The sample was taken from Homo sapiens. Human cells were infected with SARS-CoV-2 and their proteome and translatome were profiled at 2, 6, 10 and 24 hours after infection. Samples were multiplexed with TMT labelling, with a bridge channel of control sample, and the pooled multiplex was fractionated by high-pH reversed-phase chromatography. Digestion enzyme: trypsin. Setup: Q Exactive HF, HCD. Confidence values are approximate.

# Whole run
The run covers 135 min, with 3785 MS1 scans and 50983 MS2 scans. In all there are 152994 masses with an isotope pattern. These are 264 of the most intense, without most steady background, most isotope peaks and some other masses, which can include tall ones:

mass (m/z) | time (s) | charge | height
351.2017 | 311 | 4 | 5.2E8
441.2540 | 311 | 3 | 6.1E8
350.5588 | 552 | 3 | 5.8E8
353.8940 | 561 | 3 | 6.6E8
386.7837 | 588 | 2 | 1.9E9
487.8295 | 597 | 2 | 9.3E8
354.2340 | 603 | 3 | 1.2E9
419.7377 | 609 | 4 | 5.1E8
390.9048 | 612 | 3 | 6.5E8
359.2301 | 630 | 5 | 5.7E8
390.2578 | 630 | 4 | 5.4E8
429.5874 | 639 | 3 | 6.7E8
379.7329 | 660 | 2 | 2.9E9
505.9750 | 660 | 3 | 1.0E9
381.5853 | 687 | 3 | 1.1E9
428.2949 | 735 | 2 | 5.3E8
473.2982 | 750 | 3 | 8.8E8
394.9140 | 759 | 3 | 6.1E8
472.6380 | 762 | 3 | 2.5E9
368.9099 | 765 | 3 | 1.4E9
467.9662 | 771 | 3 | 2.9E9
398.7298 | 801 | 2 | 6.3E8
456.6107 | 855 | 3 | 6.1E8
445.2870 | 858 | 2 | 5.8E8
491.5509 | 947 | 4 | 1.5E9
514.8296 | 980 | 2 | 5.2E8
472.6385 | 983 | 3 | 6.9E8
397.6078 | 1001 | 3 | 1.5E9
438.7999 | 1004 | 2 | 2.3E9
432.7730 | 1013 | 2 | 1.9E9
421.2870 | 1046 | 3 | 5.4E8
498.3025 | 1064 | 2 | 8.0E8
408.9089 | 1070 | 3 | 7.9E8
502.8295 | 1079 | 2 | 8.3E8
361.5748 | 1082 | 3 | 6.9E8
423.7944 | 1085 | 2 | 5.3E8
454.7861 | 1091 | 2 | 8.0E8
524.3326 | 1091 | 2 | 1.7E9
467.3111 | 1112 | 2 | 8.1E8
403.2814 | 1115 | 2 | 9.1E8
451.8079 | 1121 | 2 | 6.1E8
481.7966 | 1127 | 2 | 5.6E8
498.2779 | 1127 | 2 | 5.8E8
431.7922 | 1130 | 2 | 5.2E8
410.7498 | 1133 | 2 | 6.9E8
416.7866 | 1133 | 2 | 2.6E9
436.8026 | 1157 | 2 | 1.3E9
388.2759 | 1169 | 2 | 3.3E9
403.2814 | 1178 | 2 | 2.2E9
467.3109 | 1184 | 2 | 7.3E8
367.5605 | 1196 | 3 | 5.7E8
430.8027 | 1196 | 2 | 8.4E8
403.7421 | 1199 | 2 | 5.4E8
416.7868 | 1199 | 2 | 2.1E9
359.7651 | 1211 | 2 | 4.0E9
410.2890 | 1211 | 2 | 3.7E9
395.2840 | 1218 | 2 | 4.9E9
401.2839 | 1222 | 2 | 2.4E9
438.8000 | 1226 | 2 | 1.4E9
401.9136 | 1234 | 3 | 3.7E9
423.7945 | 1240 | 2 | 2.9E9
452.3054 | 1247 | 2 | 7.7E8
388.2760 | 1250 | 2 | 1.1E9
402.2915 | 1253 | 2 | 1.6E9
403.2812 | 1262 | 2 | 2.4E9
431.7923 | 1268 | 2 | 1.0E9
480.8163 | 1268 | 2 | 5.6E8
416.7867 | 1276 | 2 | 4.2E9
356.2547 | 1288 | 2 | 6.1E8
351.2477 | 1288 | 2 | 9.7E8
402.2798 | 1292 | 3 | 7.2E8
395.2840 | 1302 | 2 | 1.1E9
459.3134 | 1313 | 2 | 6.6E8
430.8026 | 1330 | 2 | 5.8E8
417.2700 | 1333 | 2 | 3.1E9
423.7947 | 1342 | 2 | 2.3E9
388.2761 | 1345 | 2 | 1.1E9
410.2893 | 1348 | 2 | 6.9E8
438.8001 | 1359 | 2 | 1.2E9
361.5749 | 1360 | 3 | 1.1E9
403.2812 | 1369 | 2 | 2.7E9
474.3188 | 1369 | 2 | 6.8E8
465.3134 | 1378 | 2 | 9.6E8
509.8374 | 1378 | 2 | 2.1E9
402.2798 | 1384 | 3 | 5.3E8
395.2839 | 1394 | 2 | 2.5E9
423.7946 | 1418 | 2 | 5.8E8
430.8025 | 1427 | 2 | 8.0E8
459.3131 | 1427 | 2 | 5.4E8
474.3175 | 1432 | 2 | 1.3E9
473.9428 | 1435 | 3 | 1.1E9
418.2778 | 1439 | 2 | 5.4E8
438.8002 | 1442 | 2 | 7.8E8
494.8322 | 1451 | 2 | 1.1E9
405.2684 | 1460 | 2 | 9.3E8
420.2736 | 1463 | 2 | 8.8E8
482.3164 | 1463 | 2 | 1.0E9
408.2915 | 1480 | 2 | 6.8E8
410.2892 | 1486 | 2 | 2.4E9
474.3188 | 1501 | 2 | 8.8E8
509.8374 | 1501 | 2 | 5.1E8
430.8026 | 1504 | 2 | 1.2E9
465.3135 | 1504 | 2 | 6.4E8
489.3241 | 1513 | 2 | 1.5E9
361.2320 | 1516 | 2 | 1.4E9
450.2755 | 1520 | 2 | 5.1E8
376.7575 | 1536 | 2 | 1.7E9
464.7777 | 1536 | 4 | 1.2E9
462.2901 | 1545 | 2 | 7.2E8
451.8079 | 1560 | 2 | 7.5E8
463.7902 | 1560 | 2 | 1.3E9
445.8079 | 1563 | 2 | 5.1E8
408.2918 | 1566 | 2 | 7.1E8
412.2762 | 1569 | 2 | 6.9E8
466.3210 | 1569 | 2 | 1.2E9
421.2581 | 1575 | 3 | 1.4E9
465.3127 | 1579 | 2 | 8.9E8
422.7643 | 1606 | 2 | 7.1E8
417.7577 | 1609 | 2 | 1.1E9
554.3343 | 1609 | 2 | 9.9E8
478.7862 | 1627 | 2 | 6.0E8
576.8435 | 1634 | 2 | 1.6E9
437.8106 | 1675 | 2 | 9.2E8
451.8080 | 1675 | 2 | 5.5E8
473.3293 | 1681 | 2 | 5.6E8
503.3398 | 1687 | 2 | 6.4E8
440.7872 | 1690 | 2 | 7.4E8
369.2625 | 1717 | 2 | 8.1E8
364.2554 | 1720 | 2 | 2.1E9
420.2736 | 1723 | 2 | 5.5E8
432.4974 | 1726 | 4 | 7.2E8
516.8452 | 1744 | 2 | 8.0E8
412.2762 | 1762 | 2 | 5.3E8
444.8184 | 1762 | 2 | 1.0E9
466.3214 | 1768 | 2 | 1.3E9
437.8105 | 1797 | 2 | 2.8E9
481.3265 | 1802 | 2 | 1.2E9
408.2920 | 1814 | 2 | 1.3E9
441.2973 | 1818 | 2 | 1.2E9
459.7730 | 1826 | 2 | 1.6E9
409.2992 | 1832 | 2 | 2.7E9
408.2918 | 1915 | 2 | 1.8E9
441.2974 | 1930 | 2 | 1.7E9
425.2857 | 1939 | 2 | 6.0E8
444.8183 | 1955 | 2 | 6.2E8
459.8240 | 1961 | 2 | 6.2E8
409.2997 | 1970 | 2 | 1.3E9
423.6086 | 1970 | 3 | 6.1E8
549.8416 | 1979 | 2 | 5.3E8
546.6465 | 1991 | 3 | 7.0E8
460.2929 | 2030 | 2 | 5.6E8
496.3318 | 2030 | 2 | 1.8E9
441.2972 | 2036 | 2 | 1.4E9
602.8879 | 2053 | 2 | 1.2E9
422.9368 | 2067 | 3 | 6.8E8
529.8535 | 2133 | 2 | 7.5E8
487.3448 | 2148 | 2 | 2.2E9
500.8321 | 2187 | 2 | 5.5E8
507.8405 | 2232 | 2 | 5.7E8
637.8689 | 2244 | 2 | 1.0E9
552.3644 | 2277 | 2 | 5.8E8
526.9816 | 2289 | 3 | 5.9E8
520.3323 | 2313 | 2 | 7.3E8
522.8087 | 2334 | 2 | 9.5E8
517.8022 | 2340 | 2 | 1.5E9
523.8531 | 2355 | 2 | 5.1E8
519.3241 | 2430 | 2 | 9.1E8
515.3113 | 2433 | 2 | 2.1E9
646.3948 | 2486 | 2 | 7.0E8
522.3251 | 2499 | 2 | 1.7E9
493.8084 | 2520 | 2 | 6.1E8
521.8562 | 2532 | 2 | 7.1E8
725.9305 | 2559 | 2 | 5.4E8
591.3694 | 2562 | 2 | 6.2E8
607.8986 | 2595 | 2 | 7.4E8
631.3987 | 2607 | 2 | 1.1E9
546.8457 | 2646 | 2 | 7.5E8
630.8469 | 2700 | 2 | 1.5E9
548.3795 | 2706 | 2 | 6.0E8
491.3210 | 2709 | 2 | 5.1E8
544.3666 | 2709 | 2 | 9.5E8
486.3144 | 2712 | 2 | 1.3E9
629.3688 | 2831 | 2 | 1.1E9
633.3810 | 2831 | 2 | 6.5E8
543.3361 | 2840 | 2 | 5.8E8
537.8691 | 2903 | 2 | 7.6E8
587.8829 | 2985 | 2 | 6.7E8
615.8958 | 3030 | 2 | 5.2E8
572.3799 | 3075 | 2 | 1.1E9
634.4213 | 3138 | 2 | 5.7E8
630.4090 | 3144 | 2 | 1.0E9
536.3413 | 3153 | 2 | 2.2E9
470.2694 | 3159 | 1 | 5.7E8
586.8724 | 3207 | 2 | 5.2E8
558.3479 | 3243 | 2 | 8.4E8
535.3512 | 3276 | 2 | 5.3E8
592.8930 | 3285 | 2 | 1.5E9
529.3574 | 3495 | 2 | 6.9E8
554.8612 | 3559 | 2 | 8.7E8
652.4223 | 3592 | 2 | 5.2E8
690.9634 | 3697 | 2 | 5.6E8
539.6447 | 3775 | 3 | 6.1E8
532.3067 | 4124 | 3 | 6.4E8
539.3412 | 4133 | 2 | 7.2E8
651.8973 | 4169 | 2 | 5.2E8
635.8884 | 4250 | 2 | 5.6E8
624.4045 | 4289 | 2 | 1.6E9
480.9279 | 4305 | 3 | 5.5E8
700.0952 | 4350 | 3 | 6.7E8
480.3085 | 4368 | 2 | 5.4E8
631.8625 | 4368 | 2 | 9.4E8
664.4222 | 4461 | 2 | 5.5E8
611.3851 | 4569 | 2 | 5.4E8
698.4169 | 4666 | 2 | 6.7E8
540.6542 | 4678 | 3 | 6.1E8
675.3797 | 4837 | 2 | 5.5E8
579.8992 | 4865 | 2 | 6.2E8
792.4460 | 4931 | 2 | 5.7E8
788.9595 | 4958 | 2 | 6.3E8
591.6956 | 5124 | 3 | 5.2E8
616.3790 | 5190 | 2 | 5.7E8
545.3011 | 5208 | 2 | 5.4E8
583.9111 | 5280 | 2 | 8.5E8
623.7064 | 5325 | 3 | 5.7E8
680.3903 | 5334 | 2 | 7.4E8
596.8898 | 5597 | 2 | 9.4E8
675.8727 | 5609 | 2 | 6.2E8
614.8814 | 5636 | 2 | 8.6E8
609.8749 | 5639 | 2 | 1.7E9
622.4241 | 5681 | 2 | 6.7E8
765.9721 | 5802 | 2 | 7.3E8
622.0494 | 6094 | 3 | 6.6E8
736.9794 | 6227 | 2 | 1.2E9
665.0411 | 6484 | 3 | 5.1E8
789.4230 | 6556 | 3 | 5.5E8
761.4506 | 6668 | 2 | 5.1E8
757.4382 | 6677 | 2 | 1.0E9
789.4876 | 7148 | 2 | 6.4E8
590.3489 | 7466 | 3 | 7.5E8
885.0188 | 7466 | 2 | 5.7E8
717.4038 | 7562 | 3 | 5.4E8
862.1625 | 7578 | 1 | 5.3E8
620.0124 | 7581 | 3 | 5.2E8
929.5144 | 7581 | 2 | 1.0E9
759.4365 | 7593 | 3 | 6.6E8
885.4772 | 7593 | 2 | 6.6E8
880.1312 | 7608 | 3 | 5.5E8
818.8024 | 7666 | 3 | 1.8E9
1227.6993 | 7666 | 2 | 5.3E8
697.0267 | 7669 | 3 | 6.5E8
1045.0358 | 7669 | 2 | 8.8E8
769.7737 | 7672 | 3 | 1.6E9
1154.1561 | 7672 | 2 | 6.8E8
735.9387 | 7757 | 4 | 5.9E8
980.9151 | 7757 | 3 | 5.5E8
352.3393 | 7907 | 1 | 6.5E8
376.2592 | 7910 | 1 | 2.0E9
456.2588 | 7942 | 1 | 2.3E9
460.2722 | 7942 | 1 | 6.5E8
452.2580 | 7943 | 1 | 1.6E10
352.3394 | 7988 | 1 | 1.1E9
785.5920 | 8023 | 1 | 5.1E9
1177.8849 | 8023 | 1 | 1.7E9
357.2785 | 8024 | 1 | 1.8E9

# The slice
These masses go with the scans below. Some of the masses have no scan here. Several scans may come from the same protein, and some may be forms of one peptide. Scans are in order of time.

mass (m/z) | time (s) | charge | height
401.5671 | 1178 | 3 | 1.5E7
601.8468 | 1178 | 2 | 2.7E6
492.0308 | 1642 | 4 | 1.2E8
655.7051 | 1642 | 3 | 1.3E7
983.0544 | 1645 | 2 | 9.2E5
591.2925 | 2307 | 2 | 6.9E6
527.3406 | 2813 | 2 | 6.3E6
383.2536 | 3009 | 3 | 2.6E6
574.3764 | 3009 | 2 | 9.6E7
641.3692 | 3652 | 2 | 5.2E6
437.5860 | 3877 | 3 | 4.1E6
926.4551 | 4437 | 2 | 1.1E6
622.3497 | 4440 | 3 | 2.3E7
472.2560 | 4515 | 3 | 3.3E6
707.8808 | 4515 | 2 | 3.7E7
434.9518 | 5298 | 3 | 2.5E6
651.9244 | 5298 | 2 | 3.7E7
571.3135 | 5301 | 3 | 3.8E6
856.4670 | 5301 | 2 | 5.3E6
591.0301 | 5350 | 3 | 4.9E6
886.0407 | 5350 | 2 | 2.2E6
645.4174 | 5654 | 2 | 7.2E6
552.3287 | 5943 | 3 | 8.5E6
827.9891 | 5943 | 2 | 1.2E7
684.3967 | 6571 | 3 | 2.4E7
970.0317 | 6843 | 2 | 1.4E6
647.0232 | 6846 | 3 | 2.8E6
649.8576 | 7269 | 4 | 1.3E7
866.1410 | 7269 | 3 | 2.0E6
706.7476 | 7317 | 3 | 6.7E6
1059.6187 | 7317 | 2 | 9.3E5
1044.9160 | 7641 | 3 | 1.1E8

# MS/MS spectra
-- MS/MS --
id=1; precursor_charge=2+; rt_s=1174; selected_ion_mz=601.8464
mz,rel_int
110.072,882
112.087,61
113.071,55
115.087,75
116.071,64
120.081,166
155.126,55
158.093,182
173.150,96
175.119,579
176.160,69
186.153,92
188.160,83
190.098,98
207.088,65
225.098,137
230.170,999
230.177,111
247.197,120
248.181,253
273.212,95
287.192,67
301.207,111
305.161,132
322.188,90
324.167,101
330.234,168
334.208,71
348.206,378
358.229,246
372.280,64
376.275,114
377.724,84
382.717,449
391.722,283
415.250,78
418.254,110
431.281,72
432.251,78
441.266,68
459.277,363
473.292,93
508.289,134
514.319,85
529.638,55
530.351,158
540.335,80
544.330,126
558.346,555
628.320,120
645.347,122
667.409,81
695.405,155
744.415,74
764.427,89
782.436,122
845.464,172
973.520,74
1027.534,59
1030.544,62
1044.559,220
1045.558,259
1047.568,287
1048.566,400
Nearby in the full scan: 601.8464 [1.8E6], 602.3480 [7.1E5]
Peaks accounted for: 175.119 y1, 322.188 y2, 508.289 y4, 645.347 y5, 744.415 y6, 845.464 y7, 358.229 b1, 459.277 b2, 558.346 b3, 695.405 b4, 348.206 b4²⁺, 782.436 b5, 391.722 b5²⁺, 158.093 y1-NH3, 305.161 y2-NH3, 628.320 y5-NH3, 441.266 b2-H2O, 540.335 b3-H2O, 764.427 b5-H2O, 382.717 b5-H2O²⁺, 432.251 b6-H2O²⁺, 330.234 a1, 431.281 a2, 530.351 a3, 667.409 a4, 207.088 int HS-H2O, 225.098 int HS, 324.167 int VHS, 110.072 imm H, 112.087 imm R-NH3, 120.081 imm F, 230.170 intact tag
Matches:
  (+229.16)-QTVHSVFR (confidence 99%)
Protein: ATP-binding cassette sub-family D member 3 (ABCD3, P28288)

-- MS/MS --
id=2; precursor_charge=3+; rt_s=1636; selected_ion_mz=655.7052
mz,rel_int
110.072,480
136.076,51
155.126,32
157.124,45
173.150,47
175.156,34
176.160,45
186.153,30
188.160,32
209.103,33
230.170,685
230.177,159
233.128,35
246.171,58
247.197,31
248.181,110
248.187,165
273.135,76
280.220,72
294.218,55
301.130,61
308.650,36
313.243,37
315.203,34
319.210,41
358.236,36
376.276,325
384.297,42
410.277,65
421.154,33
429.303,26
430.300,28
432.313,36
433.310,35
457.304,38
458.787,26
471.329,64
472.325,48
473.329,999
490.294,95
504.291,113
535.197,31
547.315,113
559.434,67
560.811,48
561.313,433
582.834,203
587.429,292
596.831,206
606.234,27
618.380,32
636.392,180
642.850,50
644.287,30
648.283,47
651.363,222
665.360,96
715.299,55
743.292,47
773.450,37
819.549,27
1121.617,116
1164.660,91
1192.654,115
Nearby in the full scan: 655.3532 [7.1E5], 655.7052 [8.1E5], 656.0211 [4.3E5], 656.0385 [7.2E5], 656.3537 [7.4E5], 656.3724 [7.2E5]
Peaks accounted for: 376.276 y1, 473.329 y2, 636.392 y3, 773.450 y4, 587.429 b1, 294.218 b1²⁺, 504.291 b4²⁺, 1121.617 b5, 561.313 b5²⁺, 1192.654 b6, 596.831 b6²⁺, 665.360 b7²⁺, 618.380 y3-H2O, 559.434 a1, 819.549 a3, 1164.660 a6, 209.103 int AH, 273.135 int HY-CO, 301.130 int HY, 421.154 int PYC(+57.02), 535.197 int PYC(+57.02)N, 606.234 int PYC(+57.02)NA, 743.292 int PYC(+57.02)NAH, 110.072 imm H, 136.076 imm Y, 230.170 intact tag
Matches:
  (+229.16)-K(+229.16)PYC(+57.02)NAHYPK(+229.16) (confidence 99%)
Protein: LIM and SH3 domain protein 1 (LASP1, Q14847) (or a close relative)

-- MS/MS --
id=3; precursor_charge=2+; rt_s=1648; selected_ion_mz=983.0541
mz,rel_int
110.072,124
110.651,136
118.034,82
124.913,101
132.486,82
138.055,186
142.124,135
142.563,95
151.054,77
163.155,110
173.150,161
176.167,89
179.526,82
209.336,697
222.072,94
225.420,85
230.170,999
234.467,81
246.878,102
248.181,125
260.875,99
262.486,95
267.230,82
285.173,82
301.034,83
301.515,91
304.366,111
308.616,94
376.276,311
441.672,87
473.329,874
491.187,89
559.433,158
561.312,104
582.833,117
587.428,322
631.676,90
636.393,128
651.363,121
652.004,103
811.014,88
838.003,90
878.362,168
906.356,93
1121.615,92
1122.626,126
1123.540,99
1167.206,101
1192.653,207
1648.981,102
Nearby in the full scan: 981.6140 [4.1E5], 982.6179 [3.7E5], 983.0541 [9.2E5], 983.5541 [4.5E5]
The same neutral mass as scan 2, at another charge and at about the same time. Recurring here: scan 2's b1, b5, b5²⁺, b6, y1, y2 and y3.
Peaks accounted for: 376.276 y1, 473.329 y2, 636.393 y3, 587.428 b1, 1121.615 b5, 561.312 b5²⁺, 1192.653 b6, 559.433 a1, 110.072 imm H, 230.170 intact tag, 1122.626 b5 M+1
Matches:
  (+229.16)-K(+229.16)PYC(+57.02)NAHYPK(+229.16) (confidence 99%)
Protein: LIM and SH3 domain protein 1 (LASP1, Q14847) (or a close relative)

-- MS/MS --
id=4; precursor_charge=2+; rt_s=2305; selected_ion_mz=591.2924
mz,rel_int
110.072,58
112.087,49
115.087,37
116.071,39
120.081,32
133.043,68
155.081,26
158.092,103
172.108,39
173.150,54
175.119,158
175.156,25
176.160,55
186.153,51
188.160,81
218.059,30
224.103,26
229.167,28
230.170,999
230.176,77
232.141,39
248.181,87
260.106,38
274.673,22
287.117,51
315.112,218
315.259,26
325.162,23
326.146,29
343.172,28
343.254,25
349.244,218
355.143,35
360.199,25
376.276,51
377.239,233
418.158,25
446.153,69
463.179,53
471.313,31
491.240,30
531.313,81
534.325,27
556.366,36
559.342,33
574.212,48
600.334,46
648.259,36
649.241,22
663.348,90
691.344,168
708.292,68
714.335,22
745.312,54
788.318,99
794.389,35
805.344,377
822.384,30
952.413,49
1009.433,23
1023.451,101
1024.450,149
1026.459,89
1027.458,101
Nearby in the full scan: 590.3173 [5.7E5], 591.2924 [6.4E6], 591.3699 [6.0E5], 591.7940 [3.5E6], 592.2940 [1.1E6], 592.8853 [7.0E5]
Peaks accounted for: 175.119 y1, 232.141 y2, 360.199 y3, 491.240 y4, 708.292 y6, 805.344 y7, 377.239 b1, 531.313 b3, 691.344 b4, 822.384 b5, 158.092 y1-NH3, 343.172 y3-NH3, 788.318 y7-NH3, 349.244 a1, 663.348 a4, 794.389 a5, 315.112 int PGC(+57.02), 446.153 int PGC(+57.02)M, 574.212 int PGC(+57.02)MQ, 112.087 imm R-NH3, 120.081 imm F, 133.043 imm C(cam), 230.170 intact tag
Matches:
  (+229.16)-FPGC(+57.02)MQGR (confidence 99%)
Protein: Phosphoenolpyruvate carboxykinase [GTP], mitochondrial (PCK2, Q16822)

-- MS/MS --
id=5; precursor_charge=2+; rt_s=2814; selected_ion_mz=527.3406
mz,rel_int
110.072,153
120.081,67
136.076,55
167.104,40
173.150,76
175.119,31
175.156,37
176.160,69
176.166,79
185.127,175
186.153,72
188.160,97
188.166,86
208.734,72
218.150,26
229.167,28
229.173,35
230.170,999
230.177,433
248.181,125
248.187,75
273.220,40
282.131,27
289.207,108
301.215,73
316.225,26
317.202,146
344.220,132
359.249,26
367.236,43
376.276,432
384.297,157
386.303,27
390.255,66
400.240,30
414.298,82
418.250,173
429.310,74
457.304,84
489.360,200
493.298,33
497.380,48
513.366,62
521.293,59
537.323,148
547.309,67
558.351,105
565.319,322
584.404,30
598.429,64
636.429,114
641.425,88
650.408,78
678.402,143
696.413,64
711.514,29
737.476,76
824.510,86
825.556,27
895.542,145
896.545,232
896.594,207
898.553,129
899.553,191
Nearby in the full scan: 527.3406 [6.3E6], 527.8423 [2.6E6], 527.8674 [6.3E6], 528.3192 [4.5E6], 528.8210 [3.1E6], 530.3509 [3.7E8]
Peaks accounted for: nothing assigned
Matches: no reliable match

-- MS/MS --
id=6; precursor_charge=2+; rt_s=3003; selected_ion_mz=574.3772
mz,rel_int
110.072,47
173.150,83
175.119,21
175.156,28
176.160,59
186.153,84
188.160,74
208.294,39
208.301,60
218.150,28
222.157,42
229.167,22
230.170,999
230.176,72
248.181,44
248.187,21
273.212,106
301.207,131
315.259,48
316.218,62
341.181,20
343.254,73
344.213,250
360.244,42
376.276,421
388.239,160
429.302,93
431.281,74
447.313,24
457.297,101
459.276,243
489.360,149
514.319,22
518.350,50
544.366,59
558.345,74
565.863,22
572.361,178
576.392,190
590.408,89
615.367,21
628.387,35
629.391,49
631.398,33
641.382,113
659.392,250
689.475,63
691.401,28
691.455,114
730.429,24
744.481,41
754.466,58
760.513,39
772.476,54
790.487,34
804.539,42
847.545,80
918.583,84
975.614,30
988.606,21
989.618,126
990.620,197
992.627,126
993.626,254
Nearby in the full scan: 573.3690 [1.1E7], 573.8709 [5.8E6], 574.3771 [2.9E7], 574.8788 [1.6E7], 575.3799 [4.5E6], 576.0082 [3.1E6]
Peaks accounted for: 376.276 y1, 489.360 y2, 576.392 y3, 689.475 y4, 760.513 y5, 847.545 y6, 301.207 b1, 388.239 b2, 459.276 b3, 572.361 b4, 659.392 b5, 772.476 b6, 641.382 b5-H2O, 754.466 b6-H2O, 273.212 a1, 360.244 a2, 431.281 a3, 544.366 a4, 631.398 a5, 744.481 a6, 565.863 precursor-NH3²⁺, 230.170 intact tag
Matches:
  (+229.16)-ASAISIK(+229.16) (confidence 99%)
Protein: PEST proteolytic signal-containing nuclear protein (PCNP, Q8WW12)

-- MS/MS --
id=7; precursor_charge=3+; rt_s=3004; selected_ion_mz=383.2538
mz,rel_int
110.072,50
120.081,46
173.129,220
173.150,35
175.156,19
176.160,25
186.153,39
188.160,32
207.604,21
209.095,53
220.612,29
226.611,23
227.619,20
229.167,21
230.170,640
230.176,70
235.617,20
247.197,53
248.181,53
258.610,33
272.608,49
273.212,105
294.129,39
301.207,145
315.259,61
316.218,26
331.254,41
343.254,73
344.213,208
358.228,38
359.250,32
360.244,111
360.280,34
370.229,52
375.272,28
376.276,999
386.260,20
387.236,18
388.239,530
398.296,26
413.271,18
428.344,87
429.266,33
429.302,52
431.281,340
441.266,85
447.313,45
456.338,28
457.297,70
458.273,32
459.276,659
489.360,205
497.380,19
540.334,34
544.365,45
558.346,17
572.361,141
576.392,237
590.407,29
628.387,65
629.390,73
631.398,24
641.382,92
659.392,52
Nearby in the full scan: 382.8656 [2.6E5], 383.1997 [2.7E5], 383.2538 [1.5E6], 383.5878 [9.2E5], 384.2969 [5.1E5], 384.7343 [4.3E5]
Same neutral mass as scan 6, in a different charge state and at about the same time. Recurring here: scan 6's b1, b2, b3, b4, b5, y1, y2 and y3.
Peaks accounted for: 376.276 y1, 489.360 y2, 576.392 y3, 301.207 b1, 388.239 b2, 459.276 b3, 572.361 b4, 659.392 b5, 359.250 y1-NH3, 370.229 b2-H2O, 441.266 b3-H2O, 641.382 b5-H2O, 273.212 a1, 360.244 a2, 431.281 a3, 544.365 a4, 631.398 a5, 230.170 intact tag
Matches:
  (+229.16)-ASAISIK(+229.16) (confidence 99%)
Protein: PEST proteolytic signal-containing nuclear protein (PCNP, Q8WW12)

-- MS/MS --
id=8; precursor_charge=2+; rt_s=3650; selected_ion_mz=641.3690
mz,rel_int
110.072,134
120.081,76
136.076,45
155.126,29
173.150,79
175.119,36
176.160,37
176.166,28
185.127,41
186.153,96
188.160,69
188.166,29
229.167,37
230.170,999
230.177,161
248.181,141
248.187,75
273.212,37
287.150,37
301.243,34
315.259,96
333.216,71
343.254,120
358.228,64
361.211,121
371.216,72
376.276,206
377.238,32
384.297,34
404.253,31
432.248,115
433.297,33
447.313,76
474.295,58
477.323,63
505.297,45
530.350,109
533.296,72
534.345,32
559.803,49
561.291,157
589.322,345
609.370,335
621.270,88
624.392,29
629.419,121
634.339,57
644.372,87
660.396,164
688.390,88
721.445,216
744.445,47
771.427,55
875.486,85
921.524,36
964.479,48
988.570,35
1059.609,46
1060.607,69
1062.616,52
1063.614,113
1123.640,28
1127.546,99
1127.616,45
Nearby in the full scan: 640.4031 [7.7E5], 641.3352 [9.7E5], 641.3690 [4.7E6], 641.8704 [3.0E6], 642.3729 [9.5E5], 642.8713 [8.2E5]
Peaks accounted for: 376.276 y1, 477.323 y2, 624.392 y3, 721.445 y4, 921.524 y6, 361.211 b1, 432.248 b2, 561.291 b3, 333.216 a1, 404.253 a2, 533.296 a3, 120.081 imm F, 230.170 intact tag
Matches:
  (+229.16)-MAEPFTK(+229.16) (confidence 99%)
Protein: Exportin-5 (XPO5, Q9HAV4)

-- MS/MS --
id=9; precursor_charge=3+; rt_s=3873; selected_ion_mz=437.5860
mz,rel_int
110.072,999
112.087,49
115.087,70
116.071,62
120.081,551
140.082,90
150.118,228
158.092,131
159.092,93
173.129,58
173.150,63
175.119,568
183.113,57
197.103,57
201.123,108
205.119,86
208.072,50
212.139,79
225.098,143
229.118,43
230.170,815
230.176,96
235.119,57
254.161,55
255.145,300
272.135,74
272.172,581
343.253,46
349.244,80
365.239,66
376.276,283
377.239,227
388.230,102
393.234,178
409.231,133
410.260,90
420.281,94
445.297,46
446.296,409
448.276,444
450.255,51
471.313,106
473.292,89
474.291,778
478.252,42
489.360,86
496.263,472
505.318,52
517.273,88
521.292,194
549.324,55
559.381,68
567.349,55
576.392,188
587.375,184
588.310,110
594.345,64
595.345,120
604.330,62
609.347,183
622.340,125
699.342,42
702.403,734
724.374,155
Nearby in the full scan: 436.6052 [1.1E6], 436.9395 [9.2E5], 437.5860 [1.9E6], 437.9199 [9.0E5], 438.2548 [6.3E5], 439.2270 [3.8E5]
Peaks accounted for: 175.119 y1, 272.172 y2, 409.231 y3, 205.119 y3²⁺, 496.263 y4, 609.347 y5, 724.374 y6, 474.291 b2, 587.375 b3, 702.403 b4, 158.092 y1-NH3, 254.161 y2-H2O, 255.145 y2-NH3, 478.252 y4-H2O, 446.296 a2, 559.381 a3, 173.129 int LS-CO, 183.113 int LS-H2O, 197.103 int SH-CO, 201.123 int LS, 225.098 int SH, 229.118 int LD, 235.119 int HP, 110.072 imm H, 112.087 imm R-NH3, 120.081 imm F, 230.170 intact tag
Matches:
  (+229.16)-PFLDLSHPR (confidence 99%)
Protein: ATP-binding cassette sub-family D member 3 (ABCD3, P28288)

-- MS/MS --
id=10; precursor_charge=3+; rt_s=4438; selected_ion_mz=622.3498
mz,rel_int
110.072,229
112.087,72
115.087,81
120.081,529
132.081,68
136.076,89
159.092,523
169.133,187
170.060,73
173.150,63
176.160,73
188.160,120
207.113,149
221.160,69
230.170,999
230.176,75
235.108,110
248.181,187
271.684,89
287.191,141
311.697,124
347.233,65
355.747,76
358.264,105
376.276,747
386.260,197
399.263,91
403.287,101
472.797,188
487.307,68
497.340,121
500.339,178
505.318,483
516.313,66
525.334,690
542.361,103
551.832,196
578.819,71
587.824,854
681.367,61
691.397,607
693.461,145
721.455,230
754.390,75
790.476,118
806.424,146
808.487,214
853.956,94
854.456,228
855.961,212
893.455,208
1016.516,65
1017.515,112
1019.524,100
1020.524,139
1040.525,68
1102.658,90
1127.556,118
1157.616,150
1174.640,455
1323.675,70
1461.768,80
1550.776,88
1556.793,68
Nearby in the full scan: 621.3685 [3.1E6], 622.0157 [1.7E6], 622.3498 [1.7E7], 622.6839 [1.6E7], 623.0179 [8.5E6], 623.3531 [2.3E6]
Peaks accounted for: 376.276 y1, 505.318 y2, 691.397 y3, 806.424 y4, 893.455 y5, 1040.525 y6, 1127.556 y7, 1323.675 y9, 287.191 b1, 386.260 b2, 542.361 b3, 271.684 b3²⁺, 1174.640 b9, 587.824 b9²⁺, 487.307 y2-H2O, 1461.768 y10-H2O, 525.334 b3-NH3, 311.697 b4-NH3²⁺, 721.455 b5-NH3, 808.487 b6-NH3, 1157.616 b9-NH3, 578.819 b9-H2O²⁺, 358.264 a2, 207.113 int SF-CO, 235.108 int SF, 112.087 imm R-NH3, 120.081 imm F, 159.092 imm W, 230.170 intact tag
Matches:
  (+229.16)-GVRPVSFSDWEK(+229.16) (confidence 99%)
Protein: NADPH:adrenodoxin oxidoreductase, mitochondrial (FDXR, P22570)

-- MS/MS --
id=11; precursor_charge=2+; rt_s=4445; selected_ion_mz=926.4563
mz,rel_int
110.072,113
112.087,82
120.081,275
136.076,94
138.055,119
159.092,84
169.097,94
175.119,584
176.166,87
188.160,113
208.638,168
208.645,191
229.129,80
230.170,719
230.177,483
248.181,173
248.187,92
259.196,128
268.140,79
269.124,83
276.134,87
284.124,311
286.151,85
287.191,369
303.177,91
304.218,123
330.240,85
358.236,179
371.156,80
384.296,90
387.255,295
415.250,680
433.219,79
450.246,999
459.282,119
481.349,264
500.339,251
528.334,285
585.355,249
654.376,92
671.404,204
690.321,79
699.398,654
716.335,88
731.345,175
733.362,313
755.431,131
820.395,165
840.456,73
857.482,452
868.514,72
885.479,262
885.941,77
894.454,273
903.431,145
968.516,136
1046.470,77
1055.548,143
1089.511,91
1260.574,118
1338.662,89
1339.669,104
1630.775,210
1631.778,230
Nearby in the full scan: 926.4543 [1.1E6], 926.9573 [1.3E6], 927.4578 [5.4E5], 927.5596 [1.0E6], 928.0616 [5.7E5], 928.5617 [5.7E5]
Peaks accounted for: 175.119 y1, 303.177 y2, 450.246 y3, 733.362 y6, 820.395 y7, 287.191 b1, 415.250 b2, 528.334 b3, 585.355 b4, 699.398 b5, 885.479 b6, 286.151 y2-NH3, 433.219 y3-NH3, 716.335 y6-NH3, 903.431 y8-CH4SO, 1089.511 y9-CH4SO, 1260.574 y11-CH4SO, 968.516 b7-CH4SO, 1055.548 b8-CH4SO, 1338.662 b11-CH4SO, 259.196 a1, 387.255 a2, 500.339 a3, 671.404 a5, 857.482 a6, 894.454 precursor-CH4SO²⁺, 169.097 int PA, 276.134 int FQ, 284.124 int PAD, 371.156 int SPAD, 112.087 imm R-NH3, 120.081 imm F, 159.092 imm W, 230.170 intact tag, 1339.669 b11-CH4SO M+1
Matches:
  (+229.16)-GQLGNWM(+15.99)SPADFQR (confidence 99%)
Protein: Phosphoenolpyruvate carboxykinase [GTP], mitochondrial (PCK2, Q16822)

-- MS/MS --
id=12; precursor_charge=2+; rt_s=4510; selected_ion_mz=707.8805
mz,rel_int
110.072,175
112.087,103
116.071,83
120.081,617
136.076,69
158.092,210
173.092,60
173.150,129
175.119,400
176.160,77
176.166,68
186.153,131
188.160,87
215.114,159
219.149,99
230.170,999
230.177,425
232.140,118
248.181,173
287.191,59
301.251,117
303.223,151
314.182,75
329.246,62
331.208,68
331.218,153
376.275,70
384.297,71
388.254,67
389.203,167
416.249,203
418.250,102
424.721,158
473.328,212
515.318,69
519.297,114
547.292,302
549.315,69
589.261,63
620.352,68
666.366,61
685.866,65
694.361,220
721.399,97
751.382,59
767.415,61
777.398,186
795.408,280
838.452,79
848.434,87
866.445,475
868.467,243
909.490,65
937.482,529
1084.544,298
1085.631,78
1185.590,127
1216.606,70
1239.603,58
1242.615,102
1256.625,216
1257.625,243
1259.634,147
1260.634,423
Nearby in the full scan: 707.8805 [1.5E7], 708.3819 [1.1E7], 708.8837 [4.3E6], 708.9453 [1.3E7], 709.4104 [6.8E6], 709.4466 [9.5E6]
Peaks accounted for: 175.119 y1, 232.140 y2, 331.208 y3, 549.315 y5, 620.352 y6, 721.399 y7, 868.467 y8, 331.218 b1, 418.250 b2, 547.292 b3, 694.361 b4, 795.408 b5, 866.445 b6, 937.482 b7, 1084.544 b8, 158.092 y1-NH3, 215.114 y2-NH3, 314.182 y3-NH3, 777.398 b5-H2O, 848.434 b6-H2O, 303.223 a1, 519.297 a3, 666.366 a4, 767.415 a5, 838.452 a6, 909.490 a7, 173.092 int TA, 112.087 imm R-NH3, 120.081 imm F, 230.170 intact tag
Matches:
  (+229.16)-TSEFTAAFVGR (confidence 99%)
Protein: Importin-9 (IPO9, Q96P70)

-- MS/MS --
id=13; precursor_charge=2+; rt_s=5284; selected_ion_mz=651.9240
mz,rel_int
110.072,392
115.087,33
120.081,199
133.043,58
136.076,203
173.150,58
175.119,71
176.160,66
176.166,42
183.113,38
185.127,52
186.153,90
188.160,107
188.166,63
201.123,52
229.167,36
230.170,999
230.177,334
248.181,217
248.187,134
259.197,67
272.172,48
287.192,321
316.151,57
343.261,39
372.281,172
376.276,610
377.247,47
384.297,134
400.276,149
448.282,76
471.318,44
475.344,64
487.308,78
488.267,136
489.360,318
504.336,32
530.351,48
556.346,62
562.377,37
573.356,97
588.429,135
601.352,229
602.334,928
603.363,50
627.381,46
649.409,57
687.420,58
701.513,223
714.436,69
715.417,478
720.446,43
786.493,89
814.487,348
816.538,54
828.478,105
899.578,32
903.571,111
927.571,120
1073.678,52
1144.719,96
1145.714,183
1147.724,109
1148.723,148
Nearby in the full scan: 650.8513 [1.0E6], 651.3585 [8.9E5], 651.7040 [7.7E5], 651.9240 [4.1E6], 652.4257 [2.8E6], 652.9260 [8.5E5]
Peaks accounted for: 376.276 y1, 489.360 y2, 588.429 y3, 701.513 y4, 816.538 y5, 903.571 y6, 287.192 b1, 400.276 b2, 487.308 b3, 602.334 b4, 715.417 b5, 814.487 b6, 927.571 b7, 259.197 a1, 372.281 a2, 687.420 a5, 786.493 a6, 899.578 a7, 183.113 int IS-H2O, 201.123 int IS, 316.151 int ISD, 230.170 intact tag
Matches:
  (+229.16)-GISDLVLK(+229.16) (confidence 99%)
Protein: ATP-binding cassette sub-family D member 3 (ABCD3, P28288)

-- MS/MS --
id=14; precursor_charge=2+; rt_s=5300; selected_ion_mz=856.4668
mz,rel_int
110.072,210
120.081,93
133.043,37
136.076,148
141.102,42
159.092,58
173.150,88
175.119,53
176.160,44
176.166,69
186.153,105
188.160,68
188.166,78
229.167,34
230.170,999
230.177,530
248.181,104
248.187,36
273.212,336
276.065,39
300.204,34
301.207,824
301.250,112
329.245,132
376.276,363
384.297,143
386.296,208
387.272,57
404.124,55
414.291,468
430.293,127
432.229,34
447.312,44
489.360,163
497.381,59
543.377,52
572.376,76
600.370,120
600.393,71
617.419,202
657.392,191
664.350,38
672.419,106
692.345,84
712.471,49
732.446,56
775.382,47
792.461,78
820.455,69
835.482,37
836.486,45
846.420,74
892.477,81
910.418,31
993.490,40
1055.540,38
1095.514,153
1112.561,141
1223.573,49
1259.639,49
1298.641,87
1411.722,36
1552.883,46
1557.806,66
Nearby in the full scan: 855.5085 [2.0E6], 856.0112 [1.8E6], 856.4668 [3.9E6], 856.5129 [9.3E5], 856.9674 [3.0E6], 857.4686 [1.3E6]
Peaks accounted for: 376.276 y1, 489.360 y2, 617.419 y3, 732.446 y4, 892.477 y5, 1055.540 y6, 1112.561 y7, 1298.641 y8, 1411.722 y9, 301.207 b1, 414.291 b2, 600.370 b3, 657.392 b4, 820.455 b5, 1095.514 b7, 1223.573 b8, 600.393 y3-NH3, 273.212 a1, 386.296 a2, 572.376 a3, 792.461 a5, 276.065 int C(+57.02)D, 404.124 int C(+57.02)DQ, 133.043 imm C(cam), 136.076 imm Y, 159.092 imm W, 230.170 intact tag
Matches:
  (+229.16)-AIWGYC(+57.02)DQLK(+229.16) (confidence 99%)
Protein: Importin-9 (IPO9, Q96P70)

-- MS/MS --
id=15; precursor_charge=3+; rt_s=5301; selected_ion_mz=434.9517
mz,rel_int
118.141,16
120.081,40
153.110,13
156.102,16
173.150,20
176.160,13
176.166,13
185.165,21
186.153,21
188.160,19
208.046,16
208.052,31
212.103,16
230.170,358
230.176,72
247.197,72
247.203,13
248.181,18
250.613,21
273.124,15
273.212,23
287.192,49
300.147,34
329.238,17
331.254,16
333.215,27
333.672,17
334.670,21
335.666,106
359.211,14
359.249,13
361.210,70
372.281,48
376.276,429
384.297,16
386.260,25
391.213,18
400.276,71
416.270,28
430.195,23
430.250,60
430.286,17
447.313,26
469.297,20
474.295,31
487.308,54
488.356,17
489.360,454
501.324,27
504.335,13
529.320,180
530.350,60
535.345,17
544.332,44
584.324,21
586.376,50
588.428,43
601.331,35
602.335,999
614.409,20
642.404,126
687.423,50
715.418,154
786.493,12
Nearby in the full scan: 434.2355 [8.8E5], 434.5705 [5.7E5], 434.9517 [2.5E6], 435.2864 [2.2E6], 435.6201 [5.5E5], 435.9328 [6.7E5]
The same neutral mass as scan 13, at another charge and at about the same time. The peaks in common include that scan's b1, b2, b3, b4, b5, y1, y2 and y3.
Peaks accounted for: 376.276 y1, 489.360 y2, 588.428 y3, 287.192 b1, 400.276 b2, 487.308 b3, 602.335 b4, 715.418 b5, 359.249 y1-NH3, 469.297 b3-H2O, 584.324 b4-H2O, 372.281 a2, 687.423 a5, 230.170 intact tag
Matches:
  (+229.16)-GISDLVLK(+229.16) (confidence 99%)
Protein: ATP-binding cassette sub-family D member 3 (ABCD3, P28288)

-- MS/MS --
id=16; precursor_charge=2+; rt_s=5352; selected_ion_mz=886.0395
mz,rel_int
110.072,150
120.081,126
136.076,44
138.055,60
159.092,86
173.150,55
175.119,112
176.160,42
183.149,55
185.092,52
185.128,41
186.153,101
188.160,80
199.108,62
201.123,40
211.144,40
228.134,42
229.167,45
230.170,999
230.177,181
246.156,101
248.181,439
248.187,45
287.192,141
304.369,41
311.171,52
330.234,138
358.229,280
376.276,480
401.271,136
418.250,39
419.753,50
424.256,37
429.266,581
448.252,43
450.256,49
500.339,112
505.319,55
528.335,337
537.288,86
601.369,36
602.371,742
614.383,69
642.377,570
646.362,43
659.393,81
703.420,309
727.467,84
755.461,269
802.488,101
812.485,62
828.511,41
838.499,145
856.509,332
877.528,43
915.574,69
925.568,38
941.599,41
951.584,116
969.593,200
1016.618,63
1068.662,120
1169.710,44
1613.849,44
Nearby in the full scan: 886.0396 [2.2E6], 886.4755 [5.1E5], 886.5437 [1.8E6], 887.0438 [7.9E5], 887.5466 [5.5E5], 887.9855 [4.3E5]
Peaks accounted for: 376.276 y1, 505.319 y2, 602.371 y3, 703.420 y4, 802.488 y5, 915.574 y6, 1016.618 y7, 287.192 b1, 358.229 b2, 429.266 b3, 528.335 b4, 642.377 b5, 755.461 b6, 856.509 b7, 969.593 b8, 1068.662 b9, 1169.710 b10, 838.499 b7-H2O, 951.584 b8-H2O, 330.234 a2, 401.271 a3, 500.339 a4, 614.383 a5, 727.467 a6, 828.511 a7, 941.599 a8, 877.528 precursor-NH3²⁺, 199.108 int TP, 201.123 int VT, 228.134 int NL, 230.170 intact tag
Matches:
  (+229.16)-GAAVNLTLVTPEK(+229.16) (confidence 99%)
Protein: Mitochondrial glutamate carrier 1 (SLC25A22, Q9H936) (or a close relative)

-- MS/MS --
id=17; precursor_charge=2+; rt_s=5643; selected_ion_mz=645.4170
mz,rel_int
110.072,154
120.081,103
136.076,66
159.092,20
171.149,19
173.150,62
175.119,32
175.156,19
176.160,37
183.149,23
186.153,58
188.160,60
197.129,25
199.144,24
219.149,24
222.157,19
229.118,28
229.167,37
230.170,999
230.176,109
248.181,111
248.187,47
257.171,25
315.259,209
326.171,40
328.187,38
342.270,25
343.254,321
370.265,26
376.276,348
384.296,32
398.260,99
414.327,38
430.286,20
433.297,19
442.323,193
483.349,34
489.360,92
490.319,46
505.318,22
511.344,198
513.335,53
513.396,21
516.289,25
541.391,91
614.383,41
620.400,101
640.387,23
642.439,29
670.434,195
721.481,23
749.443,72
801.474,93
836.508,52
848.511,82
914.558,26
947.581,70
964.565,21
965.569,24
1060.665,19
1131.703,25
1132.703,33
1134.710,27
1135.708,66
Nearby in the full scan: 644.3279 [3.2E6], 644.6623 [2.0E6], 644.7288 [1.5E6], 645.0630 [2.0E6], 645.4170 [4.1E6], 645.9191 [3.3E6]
Peaks accounted for: 376.276 y1, 489.360 y2, 620.400 y3, 749.443 y4, 848.511 y5, 947.581 y6, 343.254 b1, 442.323 b2, 541.391 b3, 670.434 b4, 801.474 b5, 914.558 b6, 315.259 a1, 414.327 a2, 513.396 a3, 642.439 a4, 328.187 int VVE, 230.170 intact tag
Matches:
  (+229.16)-IVVEMIK(+229.16) (confidence 99%)
Protein: Exportin-5 (XPO5, Q9HAV4)
Apparently also in the isolation window: (+229.16)-PALPLDQLQITHK(+229.16), 3+, precursor 644.73. Ions: 398.260 b2, 511.344 b3, 513.335 y2, 614.383 y3, 721.481 b5, 836.508 b6, 964.565 b7

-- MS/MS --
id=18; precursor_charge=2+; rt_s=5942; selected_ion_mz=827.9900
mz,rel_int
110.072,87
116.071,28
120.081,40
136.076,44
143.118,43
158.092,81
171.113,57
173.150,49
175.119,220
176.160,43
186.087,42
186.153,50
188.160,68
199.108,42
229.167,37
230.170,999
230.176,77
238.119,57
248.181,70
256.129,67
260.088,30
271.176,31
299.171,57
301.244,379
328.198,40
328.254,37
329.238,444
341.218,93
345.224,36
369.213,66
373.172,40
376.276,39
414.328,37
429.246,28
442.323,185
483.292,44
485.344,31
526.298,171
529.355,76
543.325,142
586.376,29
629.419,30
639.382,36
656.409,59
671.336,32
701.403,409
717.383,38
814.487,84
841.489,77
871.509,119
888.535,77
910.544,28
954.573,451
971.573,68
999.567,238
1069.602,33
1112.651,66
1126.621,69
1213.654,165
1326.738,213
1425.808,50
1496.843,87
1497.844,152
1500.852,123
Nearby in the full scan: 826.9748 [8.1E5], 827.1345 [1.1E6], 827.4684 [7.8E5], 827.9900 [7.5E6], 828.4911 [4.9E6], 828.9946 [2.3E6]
Peaks accounted for: 175.119 y1, 345.224 y3, 543.325 y5, 656.409 y6, 841.489 y8, 954.573 y9, 1069.602 y10, 1126.621 y11, 1213.654 y12, 1326.738 y13, 329.238 b1, 442.323 b2, 529.355 b3, 586.376 b4, 701.403 b5, 814.487 b6, 871.509 b7, 999.567 b8, 1112.651 b9, 158.092 y1-NH3, 271.176 y2-NH3, 328.198 y3-NH3, 429.246 y4-NH3, 526.298 y5-NH3, 639.382 y6-NH3, 301.244 a1, 414.328 a2, 971.573 a8, 143.118 int LG-CO, 171.113 int LG, 186.087 int GQ, 199.108 int PT, 238.119 int PTG-H2O, 256.129 int PTG, 260.088 int SGD, 299.171 int LGQ, 369.213 int LPTG, 373.172 int LSGD, 230.170 intact tag
Matches:
  (+229.16)-VLSGDLGQLPTGIR (confidence 99%)
Protein: Phosphoenolpyruvate carboxykinase [GTP], mitochondrial (PCK2, Q16822)

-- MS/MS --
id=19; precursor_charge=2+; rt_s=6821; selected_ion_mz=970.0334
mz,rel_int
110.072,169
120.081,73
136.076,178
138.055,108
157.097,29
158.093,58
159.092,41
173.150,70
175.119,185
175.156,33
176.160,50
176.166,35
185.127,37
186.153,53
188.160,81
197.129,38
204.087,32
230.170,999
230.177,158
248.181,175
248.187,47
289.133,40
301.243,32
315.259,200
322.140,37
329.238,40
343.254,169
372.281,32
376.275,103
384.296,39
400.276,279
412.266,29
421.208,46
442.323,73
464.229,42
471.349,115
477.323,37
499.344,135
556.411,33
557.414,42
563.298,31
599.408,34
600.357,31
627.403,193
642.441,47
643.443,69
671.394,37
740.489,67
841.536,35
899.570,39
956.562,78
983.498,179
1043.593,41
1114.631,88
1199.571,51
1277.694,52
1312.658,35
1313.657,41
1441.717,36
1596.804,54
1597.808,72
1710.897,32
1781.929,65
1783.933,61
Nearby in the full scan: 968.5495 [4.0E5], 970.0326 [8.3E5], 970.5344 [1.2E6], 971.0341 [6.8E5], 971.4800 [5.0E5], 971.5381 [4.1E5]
Peaks accounted for: 175.119 y1, 464.229 y4, 563.298 y5, 983.498 y9, 1199.571 y11, 1312.658 y12, 1596.804 y15, 343.254 b1, 400.276 b2, 499.344 b3, 627.403 b4, 740.489 b5, 841.536 b6, 956.562 b7, 1043.593 b8, 1114.631 b9, 1277.694 b10, 158.093 y1-NH3, 289.133 y2-NH3, 315.259 a1, 372.281 a2, 471.349 a3, 599.408 a4, 157.097 int GV, 322.140 int SAY, 421.208 int SAYV, 136.076 imm Y, 230.170 intact tag, 1313.657 y12 M+1, 1597.808 y15 M+1
Matches:
  (+229.16)-IGVQLTDSAYVVASMR (confidence 99%)
Protein: Phosphoenolpyruvate carboxykinase [GTP], mitochondrial (PCK2, Q16822)

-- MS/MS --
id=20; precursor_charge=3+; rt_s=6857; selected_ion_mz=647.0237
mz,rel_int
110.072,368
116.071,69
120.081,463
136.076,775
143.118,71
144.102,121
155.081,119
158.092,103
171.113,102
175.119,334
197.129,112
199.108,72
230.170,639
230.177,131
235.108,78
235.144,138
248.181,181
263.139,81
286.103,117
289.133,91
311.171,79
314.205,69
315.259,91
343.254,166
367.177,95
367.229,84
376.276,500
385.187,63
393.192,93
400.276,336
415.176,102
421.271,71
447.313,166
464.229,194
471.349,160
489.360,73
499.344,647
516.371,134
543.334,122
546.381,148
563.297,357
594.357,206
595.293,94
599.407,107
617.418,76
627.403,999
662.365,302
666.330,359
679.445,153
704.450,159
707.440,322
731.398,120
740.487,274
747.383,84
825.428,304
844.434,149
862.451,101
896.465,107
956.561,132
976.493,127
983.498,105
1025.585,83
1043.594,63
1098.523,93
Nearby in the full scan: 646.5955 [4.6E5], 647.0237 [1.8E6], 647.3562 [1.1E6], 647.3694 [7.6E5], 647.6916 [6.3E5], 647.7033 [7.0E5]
The same neutral mass as scan 19, at another charge. Recurring here: that scan's b4, b5, b7, b8, y1, y4, y5 and y9.
Peaks accounted for: 175.119 y1, 393.192 y3, 464.229 y4, 563.297 y5, 662.365 y6, 825.428 y7, 896.465 y8, 983.498 y9, 1098.523 y10, 343.254 b1, 400.276 b2, 499.344 b3, 627.403 b4, 740.487 b5, 956.561 b7, 1043.594 b8, 158.092 y1-NH3, 289.133 y2-NH3, 1025.585 b8-H2O, 315.259 a1, 471.349 a3, 599.407 a4, 143.118 int VA-CO, 171.113 int VA, 235.108 int AY, 235.144 int YV-CO, 263.139 int YV, 136.076 imm Y, 230.170 intact tag
Matches:
  (+229.16)-IGVQLTDSAYVVASMR (confidence 99%)
Protein: Phosphoenolpyruvate carboxykinase [GTP], mitochondrial (PCK2, Q16822)
Apparently also in the isolation window: (+229.16)-DYSAPVNFISAGLK(+229.16), 3+, precursor 647.37. Ions: 376.276 y1, 489.360 y2, 546.381 y3, 595.293 b3, 617.418 y4, 666.330 b4, 704.450 y5, 862.451 b6, 976.493 b7

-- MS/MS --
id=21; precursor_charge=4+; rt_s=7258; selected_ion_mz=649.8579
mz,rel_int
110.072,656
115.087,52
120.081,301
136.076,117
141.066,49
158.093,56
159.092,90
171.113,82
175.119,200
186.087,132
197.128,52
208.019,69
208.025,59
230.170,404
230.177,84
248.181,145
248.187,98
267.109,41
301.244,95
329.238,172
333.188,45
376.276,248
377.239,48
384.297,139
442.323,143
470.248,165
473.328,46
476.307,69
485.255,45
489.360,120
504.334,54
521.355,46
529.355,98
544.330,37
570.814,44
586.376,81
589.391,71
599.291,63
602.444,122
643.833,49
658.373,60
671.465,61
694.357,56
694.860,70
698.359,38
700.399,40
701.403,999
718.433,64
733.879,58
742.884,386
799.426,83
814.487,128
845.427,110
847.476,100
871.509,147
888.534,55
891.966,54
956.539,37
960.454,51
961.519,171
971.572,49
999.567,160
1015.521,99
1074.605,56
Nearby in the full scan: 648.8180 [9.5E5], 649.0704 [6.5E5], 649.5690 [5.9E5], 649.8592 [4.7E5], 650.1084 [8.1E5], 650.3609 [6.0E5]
Relative to scan 18, this peptide measures about 941.44 Da heavier. Shared peaks include scan 18's b2, b3, b4, b5, b6, b7, b8 and y1.
Peaks accounted for: 175.119 y1, 333.188 y3, 470.248 y4, 599.291 y5, 698.359 y6, 845.427 y7, 960.454 y8, 643.833 y11²⁺, 694.357 y12²⁺, 742.884 y13²⁺, 799.426 y14²⁺, 891.966 y16²⁺, 329.238 b1, 442.323 b2, 529.355 b3, 586.376 b4, 701.403 b5, 814.487 b6, 871.509 b7, 999.567 b8, 158.093 y1-NH3, 733.879 y13-H2O²⁺, 301.244 a1, 971.572 a8, 171.113 int LG, 186.087 int GQ, 267.109 int EH, 110.072 imm H, 120.081 imm F, 230.170 intact tag, 694.860 y12²⁺ M+1
Matches:
  (+229.16)-VLSGDLGQLPTGIRDFVEHSAR (confidence 99%)
Protein: Phosphoenolpyruvate carboxykinase [GTP], mitochondrial (PCK2, Q16822)
Apparently also in the isolation window: (+229.16)-SVQNLANLVEFGAK(+229.16), 3+, precursor 650.05. Ions: 376.276 y1, 504.334 y3, 544.330 b3, 658.373 b4, 956.539 b7

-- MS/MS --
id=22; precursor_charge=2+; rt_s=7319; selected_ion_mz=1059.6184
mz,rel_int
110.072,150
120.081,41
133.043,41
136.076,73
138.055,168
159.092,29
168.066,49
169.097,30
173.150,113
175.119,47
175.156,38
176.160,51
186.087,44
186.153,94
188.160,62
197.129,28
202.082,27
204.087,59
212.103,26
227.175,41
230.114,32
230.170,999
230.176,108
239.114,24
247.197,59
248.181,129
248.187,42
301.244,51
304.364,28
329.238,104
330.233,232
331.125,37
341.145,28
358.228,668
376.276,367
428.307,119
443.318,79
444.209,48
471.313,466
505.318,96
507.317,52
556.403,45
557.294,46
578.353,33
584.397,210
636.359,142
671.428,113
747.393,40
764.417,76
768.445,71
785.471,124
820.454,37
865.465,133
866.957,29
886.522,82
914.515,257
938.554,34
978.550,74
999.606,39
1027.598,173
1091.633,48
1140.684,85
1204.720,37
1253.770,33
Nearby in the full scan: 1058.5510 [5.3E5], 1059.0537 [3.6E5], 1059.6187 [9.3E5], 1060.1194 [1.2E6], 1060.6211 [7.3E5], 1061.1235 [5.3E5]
Peaks accounted for: 376.276 y1, 505.318 y2, 636.359 y3, 764.417 y4, 865.465 y5, 978.550 y6, 1091.633 y7, 1204.720 y8, 358.228 b1, 471.313 b2, 584.397 b3, 671.428 b4, 785.471 b5, 914.515 b6, 1027.598 b7, 1140.684 b8, 1253.770 b9, 747.393 y4-NH3, 768.445 b5-NH3, 330.233 a1, 443.318 a2, 556.403 a3, 886.522 a6, 999.606 a7, 202.082 int SN, 212.103 int TQ-H2O, 227.175 int LL, 230.114 int TQ, 331.125 int SNE, 444.209 int LSNE, 230.170 intact tag
Matches:
  (+229.16)-QLLSNELLLTQMEK(+229.16) (confidence 99%)
Protein: Exportin-5 (XPO5, Q9HAV4)

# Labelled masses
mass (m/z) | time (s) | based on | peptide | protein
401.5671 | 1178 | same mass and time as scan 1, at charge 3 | (+229.16)-QTVHSVFR | ABCD3
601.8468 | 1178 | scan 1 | (+229.16)-QTVHSVFR | ABCD3
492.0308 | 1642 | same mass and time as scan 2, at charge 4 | (+229.16)-K(+229.16)PYC(+57.02)NAHYPK(+229.16) | LASP1 (or a close relative)
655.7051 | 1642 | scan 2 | (+229.16)-K(+229.16)PYC(+57.02)NAHYPK(+229.16) | LASP1 (or a close relative)
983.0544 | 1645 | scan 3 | (+229.16)-K(+229.16)PYC(+57.02)NAHYPK(+229.16) | LASP1 (or a close relative)
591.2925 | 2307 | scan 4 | (+229.16)-FPGC(+57.02)MQGR | PCK2
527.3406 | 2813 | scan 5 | no label | -
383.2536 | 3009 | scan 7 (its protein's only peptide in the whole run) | (+229.16)-ASAISIK(+229.16) | PCNP (rests on one peptide)
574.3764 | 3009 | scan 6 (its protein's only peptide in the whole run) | (+229.16)-ASAISIK(+229.16) | PCNP (rests on one peptide)
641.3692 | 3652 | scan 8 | (+229.16)-MAEPFTK(+229.16) | XPO5
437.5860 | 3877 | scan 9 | (+229.16)-PFLDLSHPR | ABCD3
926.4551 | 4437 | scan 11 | (+229.16)-GQLGNWM(+15.99)SPADFQR | PCK2
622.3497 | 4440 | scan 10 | (+229.16)-GVRPVSFSDWEK(+229.16) | FDXR
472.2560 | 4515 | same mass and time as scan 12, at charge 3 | (+229.16)-TSEFTAAFVGR | IPO9
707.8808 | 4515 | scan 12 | (+229.16)-TSEFTAAFVGR | IPO9
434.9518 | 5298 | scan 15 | (+229.16)-GISDLVLK(+229.16) | ABCD3
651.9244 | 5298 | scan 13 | (+229.16)-GISDLVLK(+229.16) | ABCD3
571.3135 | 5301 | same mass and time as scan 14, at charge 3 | (+229.16)-AIWGYC(+57.02)DQLK(+229.16) | IPO9
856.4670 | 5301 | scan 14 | (+229.16)-AIWGYC(+57.02)DQLK(+229.16) | IPO9
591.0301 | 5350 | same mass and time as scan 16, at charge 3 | (+229.16)-GAAVNLTLVTPEK(+229.16) | SLC25A22 (or a close relative)
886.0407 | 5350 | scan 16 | (+229.16)-GAAVNLTLVTPEK(+229.16) | SLC25A22 (or a close relative)
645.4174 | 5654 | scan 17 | (+229.16)-IVVEMIK(+229.16) | XPO5
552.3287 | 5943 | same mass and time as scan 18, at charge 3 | (+229.16)-VLSGDLGQLPTGIR | PCK2
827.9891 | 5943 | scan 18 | (+229.16)-VLSGDLGQLPTGIR | PCK2
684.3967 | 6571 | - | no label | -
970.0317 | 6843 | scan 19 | (+229.16)-IGVQLTDSAYVVASMR | PCK2
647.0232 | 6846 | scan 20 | (+229.16)-IGVQLTDSAYVVASMR | PCK2
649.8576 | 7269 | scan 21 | (+229.16)-VLSGDLGQLPTGIRDFVEHSAR | PCK2
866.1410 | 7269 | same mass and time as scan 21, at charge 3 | (+229.16)-VLSGDLGQLPTGIRDFVEHSAR | PCK2
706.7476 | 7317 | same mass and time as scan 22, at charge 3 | (+229.16)-QLLSNELLLTQMEK(+229.16) | XPO5
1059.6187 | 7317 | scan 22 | (+229.16)-QLLSNELLLTQMEK(+229.16) | XPO5
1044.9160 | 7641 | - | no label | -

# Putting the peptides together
- Scans 1, 9, 13 and 15: 3 peptides of ATP-binding cassette sub-family D member 3 (ABCD3, P28288). These scans cover residues 290-297, 336-344 and 536-543 of its 659 residues.
- Scans 4, 11, 18, 19, 20 and 21: 5 peptides of Phosphoenolpyruvate carboxykinase [GTP], mitochondrial (PCK2, Q16822). These scans cover residues 32-53, 129-142, 148-155 and 174-189 of its 640 residues.
- Scans 8, 17 and 22: 3 peptides of Exportin-5 (XPO5, Q9HAV4). These scans cover residues 119-125, 632-645 and 795-801 of its 1204 residues.
- Scans 12 and 14: 2 peptides of Importin-9 (IPO9, Q96P70). These scans cover residues 540-549 and 755-765 of its 1041 residues.